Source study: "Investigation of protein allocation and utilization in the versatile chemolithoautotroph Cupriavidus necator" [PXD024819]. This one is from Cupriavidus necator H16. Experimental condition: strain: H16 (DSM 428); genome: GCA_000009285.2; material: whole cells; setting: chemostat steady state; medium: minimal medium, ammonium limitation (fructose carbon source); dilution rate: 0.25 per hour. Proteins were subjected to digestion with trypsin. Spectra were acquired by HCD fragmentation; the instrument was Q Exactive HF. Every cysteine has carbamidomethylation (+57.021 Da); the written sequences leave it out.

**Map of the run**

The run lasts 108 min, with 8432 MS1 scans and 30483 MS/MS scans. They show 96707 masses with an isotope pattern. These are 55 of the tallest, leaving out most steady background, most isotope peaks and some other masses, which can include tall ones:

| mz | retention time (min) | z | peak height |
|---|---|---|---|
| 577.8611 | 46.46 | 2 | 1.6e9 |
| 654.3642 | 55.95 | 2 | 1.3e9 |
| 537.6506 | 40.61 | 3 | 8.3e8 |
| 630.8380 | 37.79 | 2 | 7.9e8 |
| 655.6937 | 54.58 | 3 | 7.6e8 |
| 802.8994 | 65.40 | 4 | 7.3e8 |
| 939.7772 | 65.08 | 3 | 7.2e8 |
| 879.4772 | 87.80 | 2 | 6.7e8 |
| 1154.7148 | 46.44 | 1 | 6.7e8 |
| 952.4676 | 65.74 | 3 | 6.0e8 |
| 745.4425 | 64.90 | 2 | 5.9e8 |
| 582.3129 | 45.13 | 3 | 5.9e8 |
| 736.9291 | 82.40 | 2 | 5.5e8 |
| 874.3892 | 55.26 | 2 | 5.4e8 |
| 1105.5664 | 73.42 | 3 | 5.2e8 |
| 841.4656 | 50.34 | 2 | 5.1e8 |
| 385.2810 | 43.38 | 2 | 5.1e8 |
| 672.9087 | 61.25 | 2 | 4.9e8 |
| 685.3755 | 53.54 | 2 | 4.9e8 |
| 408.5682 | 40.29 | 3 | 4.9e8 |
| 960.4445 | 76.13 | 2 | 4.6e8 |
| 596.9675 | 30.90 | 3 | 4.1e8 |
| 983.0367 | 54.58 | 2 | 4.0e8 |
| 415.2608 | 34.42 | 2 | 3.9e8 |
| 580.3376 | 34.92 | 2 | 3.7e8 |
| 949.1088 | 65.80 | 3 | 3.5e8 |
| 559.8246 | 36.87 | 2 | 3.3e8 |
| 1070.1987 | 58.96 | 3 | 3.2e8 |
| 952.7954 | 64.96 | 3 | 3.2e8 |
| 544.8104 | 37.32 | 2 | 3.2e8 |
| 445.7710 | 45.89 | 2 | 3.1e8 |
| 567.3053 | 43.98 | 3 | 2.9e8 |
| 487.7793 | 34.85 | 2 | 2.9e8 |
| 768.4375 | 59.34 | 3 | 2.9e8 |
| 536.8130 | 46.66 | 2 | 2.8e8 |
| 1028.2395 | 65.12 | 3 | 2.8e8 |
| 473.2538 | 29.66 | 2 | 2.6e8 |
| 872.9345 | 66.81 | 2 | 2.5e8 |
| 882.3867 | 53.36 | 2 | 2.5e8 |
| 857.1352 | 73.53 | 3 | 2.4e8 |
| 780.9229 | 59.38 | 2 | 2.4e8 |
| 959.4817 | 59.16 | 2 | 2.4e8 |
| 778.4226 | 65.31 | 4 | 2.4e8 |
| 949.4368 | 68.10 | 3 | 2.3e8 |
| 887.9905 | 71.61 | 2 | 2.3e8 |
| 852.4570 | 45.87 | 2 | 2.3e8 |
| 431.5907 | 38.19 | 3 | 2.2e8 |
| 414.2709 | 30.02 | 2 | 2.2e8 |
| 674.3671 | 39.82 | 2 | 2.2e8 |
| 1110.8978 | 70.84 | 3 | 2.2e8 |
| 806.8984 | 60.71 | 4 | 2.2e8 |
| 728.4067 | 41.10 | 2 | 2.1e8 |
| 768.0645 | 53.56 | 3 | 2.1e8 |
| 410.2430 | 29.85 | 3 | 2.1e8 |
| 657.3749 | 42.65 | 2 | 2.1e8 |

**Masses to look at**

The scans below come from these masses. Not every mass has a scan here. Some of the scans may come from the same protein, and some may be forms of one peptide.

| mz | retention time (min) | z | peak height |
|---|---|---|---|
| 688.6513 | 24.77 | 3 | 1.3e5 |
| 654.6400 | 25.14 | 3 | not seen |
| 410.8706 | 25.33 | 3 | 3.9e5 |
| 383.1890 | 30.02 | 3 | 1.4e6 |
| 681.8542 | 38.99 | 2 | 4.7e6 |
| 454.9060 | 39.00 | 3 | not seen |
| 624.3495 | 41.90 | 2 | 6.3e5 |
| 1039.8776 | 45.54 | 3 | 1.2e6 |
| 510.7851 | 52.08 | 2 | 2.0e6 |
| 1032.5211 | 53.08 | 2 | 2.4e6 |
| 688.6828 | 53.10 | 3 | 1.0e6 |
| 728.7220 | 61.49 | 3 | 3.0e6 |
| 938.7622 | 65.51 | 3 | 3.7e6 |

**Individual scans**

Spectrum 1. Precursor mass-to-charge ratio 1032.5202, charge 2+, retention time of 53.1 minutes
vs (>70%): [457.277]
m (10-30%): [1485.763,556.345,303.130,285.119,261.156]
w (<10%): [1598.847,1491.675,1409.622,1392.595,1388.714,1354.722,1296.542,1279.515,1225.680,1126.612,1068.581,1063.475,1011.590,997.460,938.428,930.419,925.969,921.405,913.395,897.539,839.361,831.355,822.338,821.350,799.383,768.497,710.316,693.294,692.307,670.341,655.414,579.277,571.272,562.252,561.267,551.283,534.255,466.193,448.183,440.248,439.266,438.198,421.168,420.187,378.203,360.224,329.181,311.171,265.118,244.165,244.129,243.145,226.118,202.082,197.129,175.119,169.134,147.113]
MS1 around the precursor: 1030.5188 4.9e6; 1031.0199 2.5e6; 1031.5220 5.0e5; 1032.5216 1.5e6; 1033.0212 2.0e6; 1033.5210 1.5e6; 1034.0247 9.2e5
Assignment: SNTYLMEVDNELVVPVNK
Confidence: 0.99
What each peak is: 147.113 -> y1 | 169.134 -> int(VP-28) | 197.129 -> int(VP) | 202.082 -> b2 | 243.145 -> y2-18 | 244.129 -> y2-17 | 261.156 -> y2 | 265.118 -> int(TY) | 285.119 -> b3-18 | 303.130 -> b3 | 311.171 -> int(PVN) | 360.224 -> y3 | 378.203 -> int(TYL) | 438.198 -> a4 | 439.266 -> y4-18 | 440.248 -> y4-17 | 448.183 -> b4-18 | 457.277 -> y4 | 466.193 -> b4 | 551.283 -> a5 | 556.345 -> y5 | 561.267 -> b5-18 | 562.252 -> b5-17 | 579.277 -> b5 | 655.414 -> y6 | 692.307 -> b6-18 | 693.294 -> b6-17 | 710.316 -> b6 | 768.497 -> y7 | 821.350 -> b7-18 | 822.338 -> b7-17 | 839.361 -> b7 | 897.539 -> y8 | 921.405 -> b8-17 | 938.428 -> b8 | 1011.590 -> y9 | 1126.612 -> y10 | 1225.680 -> y11 | 1279.515 -> b11-17 | 1296.542 -> b11 | 1354.722 -> y12 | 1392.595 -> b12-17 | 1409.622 -> b12 | 1485.763 -> y13 | 1491.675 -> b13-17 | 1598.847 -> y14

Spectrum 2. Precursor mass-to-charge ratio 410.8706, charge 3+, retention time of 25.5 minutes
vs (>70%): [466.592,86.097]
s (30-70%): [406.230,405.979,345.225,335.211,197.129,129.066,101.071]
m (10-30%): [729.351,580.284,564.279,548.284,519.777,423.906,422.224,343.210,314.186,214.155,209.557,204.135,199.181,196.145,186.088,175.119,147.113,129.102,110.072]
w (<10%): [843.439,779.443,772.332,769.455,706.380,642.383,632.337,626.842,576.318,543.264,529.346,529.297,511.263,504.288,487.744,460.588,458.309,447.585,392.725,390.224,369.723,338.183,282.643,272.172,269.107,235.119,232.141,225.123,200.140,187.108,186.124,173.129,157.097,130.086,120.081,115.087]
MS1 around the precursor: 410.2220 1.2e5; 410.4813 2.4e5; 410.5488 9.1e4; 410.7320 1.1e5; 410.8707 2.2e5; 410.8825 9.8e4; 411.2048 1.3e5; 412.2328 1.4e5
Assignment: AGQMHIM[Oxidation]LEGK
Confidence: 0.99
What each peak is: 86.097 -> immonium L/I | 101.071 -> a2 | 110.072 -> immonium H | 129.066 -> b2 | 129.102 -> y1-18 | 130.086 -> y1-17 | 147.113 -> y1 | 186.124 -> y2-18 | 187.108 -> y2-17 | 204.135 -> y2 | 390.224 -> y7-64^2 | 422.224 -> y7^2 | 487.744 -> y8^2 | 529.297 -> y5-64 | 543.264 -> y9-17^2 | 548.284 -> y10-64^2 | 580.284 -> y10^2 | 642.383 -> y6-64 | 706.380 -> y6 | 779.443 -> y7-64 | 843.439 -> y7

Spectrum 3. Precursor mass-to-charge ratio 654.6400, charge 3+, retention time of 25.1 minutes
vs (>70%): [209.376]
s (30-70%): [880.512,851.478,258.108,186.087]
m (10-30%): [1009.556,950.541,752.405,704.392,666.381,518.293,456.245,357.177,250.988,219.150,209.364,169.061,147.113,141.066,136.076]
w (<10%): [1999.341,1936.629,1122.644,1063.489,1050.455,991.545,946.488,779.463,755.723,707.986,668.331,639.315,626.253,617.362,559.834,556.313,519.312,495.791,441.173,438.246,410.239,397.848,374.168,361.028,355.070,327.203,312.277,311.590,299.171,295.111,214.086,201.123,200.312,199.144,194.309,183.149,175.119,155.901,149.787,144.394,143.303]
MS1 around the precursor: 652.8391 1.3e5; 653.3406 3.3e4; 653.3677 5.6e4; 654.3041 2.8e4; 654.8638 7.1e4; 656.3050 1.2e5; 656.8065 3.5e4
Assignment: ANPNDNPYENQSVSGQVK isolated at M+1
Confidence: 0.90
What each peak is: 136.076 -> immonium Y | 147.113 -> y1 | 169.061 -> b2-17 | 186.087 -> b2 | 441.173 -> int(NPND) | 518.293 -> y5 | 617.362 -> y6 | 626.253 -> b6 | 668.331 -> y12^2 | 704.392 -> y7 | 946.488 -> y9

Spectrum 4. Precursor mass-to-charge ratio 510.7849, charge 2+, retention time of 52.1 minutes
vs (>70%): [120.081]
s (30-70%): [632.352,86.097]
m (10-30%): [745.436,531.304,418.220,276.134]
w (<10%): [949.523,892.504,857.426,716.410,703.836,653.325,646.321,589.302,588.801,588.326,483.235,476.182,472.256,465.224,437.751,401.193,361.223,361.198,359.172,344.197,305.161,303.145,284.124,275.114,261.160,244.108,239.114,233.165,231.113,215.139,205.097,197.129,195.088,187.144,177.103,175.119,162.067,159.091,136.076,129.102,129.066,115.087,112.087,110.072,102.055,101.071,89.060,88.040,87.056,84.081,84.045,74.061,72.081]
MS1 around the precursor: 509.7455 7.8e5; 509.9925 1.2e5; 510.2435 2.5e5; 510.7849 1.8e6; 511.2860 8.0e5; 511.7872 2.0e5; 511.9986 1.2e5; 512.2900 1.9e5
Assignment: AGFITLGWR
Confidence: 0.99
What each peak is: 74.061 -> immonium T | 86.097 -> immonium L/I | 101.071 -> a2 | 112.087 -> immonium R-17 | 120.081 -> immonium F | 129.066 -> b2 | 159.091 -> immonium W | 175.119 -> y1 | 177.103 -> int(GF-28) | 187.144 -> int(IT-28) | 197.129 -> int(IT-18) | 205.097 -> int(GF) | 215.139 -> int(IT) | 233.165 -> int(FI-28) | 244.108 -> int(GW) | 261.160 -> int(FI) | 276.134 -> b3 | 361.198 -> y2 | 401.193 -> y3-17 | 418.220 -> y3 | 437.751 -> y7-18^2 | 472.256 -> b5-18 | 531.304 -> y4 | 632.352 -> y5 | 745.436 -> y6 | 892.504 -> y7 | 949.523 -> y8

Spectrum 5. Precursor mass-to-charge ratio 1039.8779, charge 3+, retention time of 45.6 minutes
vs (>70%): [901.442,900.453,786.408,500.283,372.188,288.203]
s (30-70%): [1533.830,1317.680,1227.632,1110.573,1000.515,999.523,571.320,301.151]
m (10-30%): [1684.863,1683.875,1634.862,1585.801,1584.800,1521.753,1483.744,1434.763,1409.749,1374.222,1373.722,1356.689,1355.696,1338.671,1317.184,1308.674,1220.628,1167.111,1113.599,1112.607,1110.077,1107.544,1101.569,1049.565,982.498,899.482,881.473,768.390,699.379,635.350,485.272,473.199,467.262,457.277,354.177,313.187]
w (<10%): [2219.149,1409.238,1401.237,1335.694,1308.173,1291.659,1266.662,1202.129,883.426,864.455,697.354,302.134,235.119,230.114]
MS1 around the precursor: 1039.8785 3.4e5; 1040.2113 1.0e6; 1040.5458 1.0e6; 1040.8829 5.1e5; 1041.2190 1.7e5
Assignment: TAQAITEALPHTTVVTQQDIVNSQAPDLR
Confidence: 0.99
What each peak is: 230.114 -> int(TQ) | 235.119 -> int(PH) | 288.203 -> y2 | 301.151 -> b3 | 302.134 -> int(TEA) | 313.187 -> int(QAI) | 354.177 -> b4-18 | 372.188 -> b4 | 457.277 -> a5 | 467.262 -> b5-18 | 473.199 -> int(TQQD) | 485.272 -> b5 | 500.283 -> y4 | 571.320 -> y5 | 635.350 -> int(PHTTVV) | 697.354 -> b7-18 | 699.379 -> y6 | 768.390 -> b8-18 | 881.473 -> b9-18 | 883.426 -> y8-17 | 899.482 -> b9 | 900.453 -> y8 | 982.498 -> y9-17 | 999.523 -> y9 | 1101.569 -> y20-17^2 | 1110.077 -> y20^2 | 1110.573 -> y20^2 iso1 | 1112.607 -> y10 | 1202.129 -> y22^2 | 1227.632 -> y11 | 1266.662 -> y23^2 | 1308.173 -> y24-18^2 | 1308.674 -> y24-17^2 | 1317.184 -> y24^2 | 1317.680 -> b13-18 | 1335.694 -> b13 | 1338.671 -> y12-17 | 1355.696 -> y12 | 1356.689 -> y12 iso1 | 1373.722 -> y25^2 | 1374.222 -> y25^2 iso1 | 1409.238 -> y26^2 | 1434.763 -> b14 | 1483.744 -> y13 | 1533.830 -> b15 | 1584.800 -> y14 | 1585.801 -> y14 iso1 | 1634.862 -> b16 | 1683.875 -> y15 | 2219.149 -> y20

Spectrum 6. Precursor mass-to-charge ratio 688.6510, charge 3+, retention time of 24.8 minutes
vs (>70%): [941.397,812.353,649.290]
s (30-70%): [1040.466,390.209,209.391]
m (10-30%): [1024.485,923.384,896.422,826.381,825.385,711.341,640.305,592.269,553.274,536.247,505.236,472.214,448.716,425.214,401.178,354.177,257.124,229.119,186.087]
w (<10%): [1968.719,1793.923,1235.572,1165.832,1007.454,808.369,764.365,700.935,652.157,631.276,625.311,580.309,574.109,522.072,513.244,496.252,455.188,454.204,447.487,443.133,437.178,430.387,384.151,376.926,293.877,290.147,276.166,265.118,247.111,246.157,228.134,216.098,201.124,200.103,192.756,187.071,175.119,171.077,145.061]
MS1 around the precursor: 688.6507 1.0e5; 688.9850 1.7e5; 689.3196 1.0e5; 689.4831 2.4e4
Assignment: SGAGQAPAANAQVEYGSN[Deamidated]NTR
Confidence: 0.95
What each peak is: 145.061 -> b2 | 175.119 -> y1 | 186.087 -> int(GQ) | 200.103 -> int(QA) | 201.124 -> int(VE-28) | 216.098 -> b3 | 228.134 -> int(QV) | 229.119 -> int(VE) | 257.124 -> int(AGQ) | 276.166 -> y2 | 354.177 -> int(GQAP) | 384.151 -> b5-17 | 390.209 -> y3 | 401.178 -> b5 | 425.214 -> int(PAANA) | 454.204 -> b6-18 | 455.188 -> b6-17 | 472.214 -> b6 | 505.236 -> y4 | 553.274 -> int(PAANAQ) | 592.269 -> y5 | 631.276 -> y6-18 | 640.305 -> b8 | 649.290 -> y6 | 711.341 -> b9 | 812.353 -> y7 | 825.385 -> b10 | 896.422 -> b11 | 923.384 -> y8-18 | 941.397 -> y8 | 1007.454 -> b12-17 | 1024.485 -> b12 | 1040.466 -> y9 | 1235.572 -> b14-17

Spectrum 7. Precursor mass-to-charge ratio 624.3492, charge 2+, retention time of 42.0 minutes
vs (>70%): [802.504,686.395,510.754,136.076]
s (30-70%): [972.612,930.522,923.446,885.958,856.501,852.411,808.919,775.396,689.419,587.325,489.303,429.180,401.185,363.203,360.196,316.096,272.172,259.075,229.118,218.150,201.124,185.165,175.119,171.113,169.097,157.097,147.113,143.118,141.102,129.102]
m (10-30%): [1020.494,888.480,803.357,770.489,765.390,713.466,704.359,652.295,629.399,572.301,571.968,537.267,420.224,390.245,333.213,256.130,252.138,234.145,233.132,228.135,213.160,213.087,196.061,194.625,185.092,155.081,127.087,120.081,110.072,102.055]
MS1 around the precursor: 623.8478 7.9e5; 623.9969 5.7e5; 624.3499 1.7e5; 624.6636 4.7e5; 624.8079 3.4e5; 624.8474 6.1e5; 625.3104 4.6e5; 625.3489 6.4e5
Assignment: LGGYGIVNLNAR isolated at M+1
Confidence: 0.99
What each peak is: 136.076 -> immonium Y | 143.118 -> a2 | 171.113 -> b2 | 175.119 -> y1 | 228.135 -> b3 | 360.196 -> y3 | 587.325 -> y5 | 686.395 -> y6 | 856.501 -> y8

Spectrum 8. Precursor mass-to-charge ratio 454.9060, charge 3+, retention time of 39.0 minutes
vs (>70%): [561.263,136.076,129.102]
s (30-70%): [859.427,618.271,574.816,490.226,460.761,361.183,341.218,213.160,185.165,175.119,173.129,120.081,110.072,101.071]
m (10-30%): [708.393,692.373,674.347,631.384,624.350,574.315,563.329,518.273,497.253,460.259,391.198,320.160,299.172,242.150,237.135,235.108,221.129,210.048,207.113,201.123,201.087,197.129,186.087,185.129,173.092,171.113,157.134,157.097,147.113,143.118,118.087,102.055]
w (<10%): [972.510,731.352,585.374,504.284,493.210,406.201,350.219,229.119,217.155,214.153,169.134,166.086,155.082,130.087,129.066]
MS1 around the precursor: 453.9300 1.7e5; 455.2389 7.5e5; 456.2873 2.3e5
Assignment: GVYAIGQIAEGER
Confidence: 0.99
What each peak is: 101.071 -> immonium Q | 102.055 -> immonium E | 129.102 -> a2 | 136.076 -> immonium Y | 157.097 -> b2 | 175.119 -> y1 | 242.150 -> int(AIG) | 299.172 -> int(IGQ) | 320.160 -> b3 | 361.183 -> y3 | 391.198 -> b4 | 490.226 -> y4 | 504.284 -> b5 | 561.263 -> y5 | 674.347 -> y6 | 859.427 -> y8 | 972.510 -> y9

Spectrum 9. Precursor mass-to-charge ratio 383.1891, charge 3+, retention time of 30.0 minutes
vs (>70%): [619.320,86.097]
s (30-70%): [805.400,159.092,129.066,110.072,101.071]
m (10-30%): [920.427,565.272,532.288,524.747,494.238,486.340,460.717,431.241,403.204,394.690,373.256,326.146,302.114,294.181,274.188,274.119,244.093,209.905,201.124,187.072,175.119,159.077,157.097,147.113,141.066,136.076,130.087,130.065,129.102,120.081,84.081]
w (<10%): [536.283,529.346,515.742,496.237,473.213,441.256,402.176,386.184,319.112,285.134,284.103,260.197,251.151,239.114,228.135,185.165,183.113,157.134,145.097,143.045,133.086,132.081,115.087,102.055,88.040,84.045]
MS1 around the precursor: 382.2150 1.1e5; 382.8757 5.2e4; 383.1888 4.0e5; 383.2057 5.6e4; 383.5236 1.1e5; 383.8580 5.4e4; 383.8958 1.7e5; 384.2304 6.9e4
Assignment: VGADWSTHFK
Confidence: 0.99
What each peak is: 84.081 -> immonium K-17 | 88.040 -> immonium D | 101.071 -> int(GA-28) | 110.072 -> immonium H | 120.081 -> immonium F | 129.066 -> int(GA) | 129.102 -> a2 | 130.087 -> y1-17 | 147.113 -> y1 | 157.097 -> b2 | 159.077 -> int(AD-28) | 159.092 -> immonium W | 187.072 -> int(AD) | 228.135 -> b3 | 239.114 -> int(TH) | 244.093 -> int(GAD) | 274.119 -> int(WS) | 285.134 -> int(HF) | 294.181 -> y2 | 302.114 -> int(DW) | 326.146 -> int(STH) | 386.184 -> int(THF) | 394.690 -> y6-17^2 | 403.204 -> y6^2 | 431.241 -> y3 | 460.717 -> y7^2 | 473.213 -> int(STHF) | 496.237 -> y8^2 | 515.742 -> y9-18^2 | 524.747 -> y9^2 | 532.288 -> y4 | 619.320 -> y5 | 805.400 -> y6 | 920.427 -> y7

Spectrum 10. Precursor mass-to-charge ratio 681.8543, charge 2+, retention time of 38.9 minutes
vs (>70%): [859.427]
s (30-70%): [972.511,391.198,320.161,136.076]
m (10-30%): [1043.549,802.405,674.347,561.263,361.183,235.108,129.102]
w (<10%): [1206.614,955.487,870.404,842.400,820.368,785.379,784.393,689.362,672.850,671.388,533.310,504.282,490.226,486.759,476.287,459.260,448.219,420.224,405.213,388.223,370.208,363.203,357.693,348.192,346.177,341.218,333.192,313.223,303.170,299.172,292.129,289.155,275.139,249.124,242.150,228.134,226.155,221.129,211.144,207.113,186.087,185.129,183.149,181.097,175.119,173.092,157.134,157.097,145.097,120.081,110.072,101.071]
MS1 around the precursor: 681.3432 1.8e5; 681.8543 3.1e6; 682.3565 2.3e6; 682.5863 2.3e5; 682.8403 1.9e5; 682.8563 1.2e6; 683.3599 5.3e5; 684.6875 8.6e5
The same neutral mass as scan 8, in a different charge state and at about the same time. Shared peaks include scan 8's b5, y1, y3, y4, y5, y6, y8 and y9.
Assignment: GVYAIGQIAEGER
Confidence: 0.99
What each peak is: 101.071 -> immonium Q | 129.102 -> a2 | 136.076 -> immonium Y | 157.097 -> b2 | 157.134 -> int(AI-28) | 175.119 -> y1 | 185.129 -> int(AI) | 186.087 -> int(GQ) | 207.113 -> int(YA-28) | 235.108 -> int(YA) | 242.150 -> int(QI) | 299.172 -> int(IGQ) | 320.161 -> b3 | 348.192 -> int(YAI) | 361.183 -> y3 | 363.203 -> a4 | 370.208 -> int(AIGQ) | 391.198 -> b4 | 405.213 -> int(YAIG) | 476.287 -> a5 | 486.759 -> y9^2 | 490.226 -> y4 | 504.282 -> b5 | 561.263 -> y5 | 672.850 -> precursor-18^2 | 674.347 -> y6 | 689.362 -> b7 | 784.393 -> y7-18 | 785.379 -> y7-17 | 802.405 -> y7 | 842.400 -> y8-17 | 859.427 -> y8 | 955.487 -> y9-17 | 972.511 -> y9 | 1043.549 -> y10 | 1206.614 -> y11

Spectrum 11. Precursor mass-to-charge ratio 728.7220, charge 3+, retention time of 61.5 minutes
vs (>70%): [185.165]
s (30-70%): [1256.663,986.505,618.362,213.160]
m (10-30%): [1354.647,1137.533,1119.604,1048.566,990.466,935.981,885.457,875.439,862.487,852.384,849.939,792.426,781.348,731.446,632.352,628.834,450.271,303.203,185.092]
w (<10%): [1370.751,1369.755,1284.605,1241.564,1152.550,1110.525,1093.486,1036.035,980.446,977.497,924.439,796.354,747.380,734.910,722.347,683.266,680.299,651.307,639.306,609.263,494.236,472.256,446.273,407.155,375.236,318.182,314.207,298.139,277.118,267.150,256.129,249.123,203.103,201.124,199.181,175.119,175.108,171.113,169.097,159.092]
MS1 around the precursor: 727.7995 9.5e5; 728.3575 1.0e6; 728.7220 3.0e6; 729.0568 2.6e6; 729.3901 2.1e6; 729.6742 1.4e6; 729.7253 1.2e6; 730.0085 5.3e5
Assignment: IVTTAN[Deamidated]DVIHAWMIPAFGVK
Confidence: 0.99
What each peak is: 159.092 -> immonium W | 169.097 -> int(PA) | 175.108 -> int(TT-28) | 185.092 -> int(TT-18) | 185.165 -> a2 | 201.124 -> int(VT) | 203.103 -> int(TT) | 213.160 -> b2 | 303.203 -> y3 | 314.207 -> b3 | 450.271 -> y4 | 472.256 -> int(PAFGV) | 618.362 -> y6 | 628.834 -> y11^2 | 731.446 -> y7 | 734.910 -> y13^2 | 792.426 -> y14^2 | 849.939 -> y15^2 | 862.487 -> y8 | 885.457 -> y16^2 | 935.981 -> y17^2 | 977.497 -> y18-18^2 | 986.505 -> y18^2 | 1036.035 -> y19^2 | 1048.566 -> y9 | 1119.604 -> y10 | 1256.663 -> y11 | 1369.755 -> y12 | 1370.751 -> y12 iso1

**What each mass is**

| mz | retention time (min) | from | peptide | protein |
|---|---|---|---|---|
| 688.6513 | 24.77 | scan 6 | SGAGQAPAANAQVEYGSN[Deamidated]NTR | TonB-dependent receptor (A0AAE5ZFL4) |
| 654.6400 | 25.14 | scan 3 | ANPNDNPYENQSVSGQVK isolated at M+1 | TonB-dependent receptor (A0AAE5ZFL4) |
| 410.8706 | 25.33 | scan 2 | AGQMHIM[Oxidation]LEGK | ctaC |
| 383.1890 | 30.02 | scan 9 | VGADWSTHFK | TonB-dependent receptor (A0AAE5ZFL4) |
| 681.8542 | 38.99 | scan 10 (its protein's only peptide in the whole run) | GVYAIGQIAEGER | Putative methyltransferase (Q0K5I2) (rests on one peptide) |
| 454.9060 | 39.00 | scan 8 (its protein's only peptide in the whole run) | GVYAIGQIAEGER | Putative methyltransferase (Q0K5I2) (rests on one peptide) |
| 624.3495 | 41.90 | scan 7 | LGGYGIVNLNAR isolated at M+1 | TonB-dependent receptor (A0AAE5ZFL4) |
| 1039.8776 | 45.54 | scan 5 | TAQAITEALPHTTVVTQQDIVNSQAPDLR | TonB-dependent receptor (A0AAE5ZFL4) |
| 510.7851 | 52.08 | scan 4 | AGFITLGWR | TonB-dependent receptor (A0AAE5ZFL4) |
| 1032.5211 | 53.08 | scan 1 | SNTYLMEVDNELVVPVNK | ctaC |
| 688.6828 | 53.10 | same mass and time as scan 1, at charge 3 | SNTYLMEVDNELVVPVNK | ctaC |
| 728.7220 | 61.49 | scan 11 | IVTTAN[Deamidated]DVIHAWMIPAFGVK | ctaC |
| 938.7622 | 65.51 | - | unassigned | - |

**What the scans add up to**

- Scans 1, 2 and 11: 3 peptides of Cytochrome c oxidase subunit 2 (ctaC, Q0KES8). These scans cover residues 174-191, 195-214 and 329-339 of its 420 residues.
- Scans 3, 4, 5, 6, 7 and 9: 6 peptides of TonB-dependent receptor (E6A55_15150, A0AAE5ZFL4). These scans cover residues 63-91, 180-200, 238-255, 305-314, 580-591 and 624-632 of its 634 residues.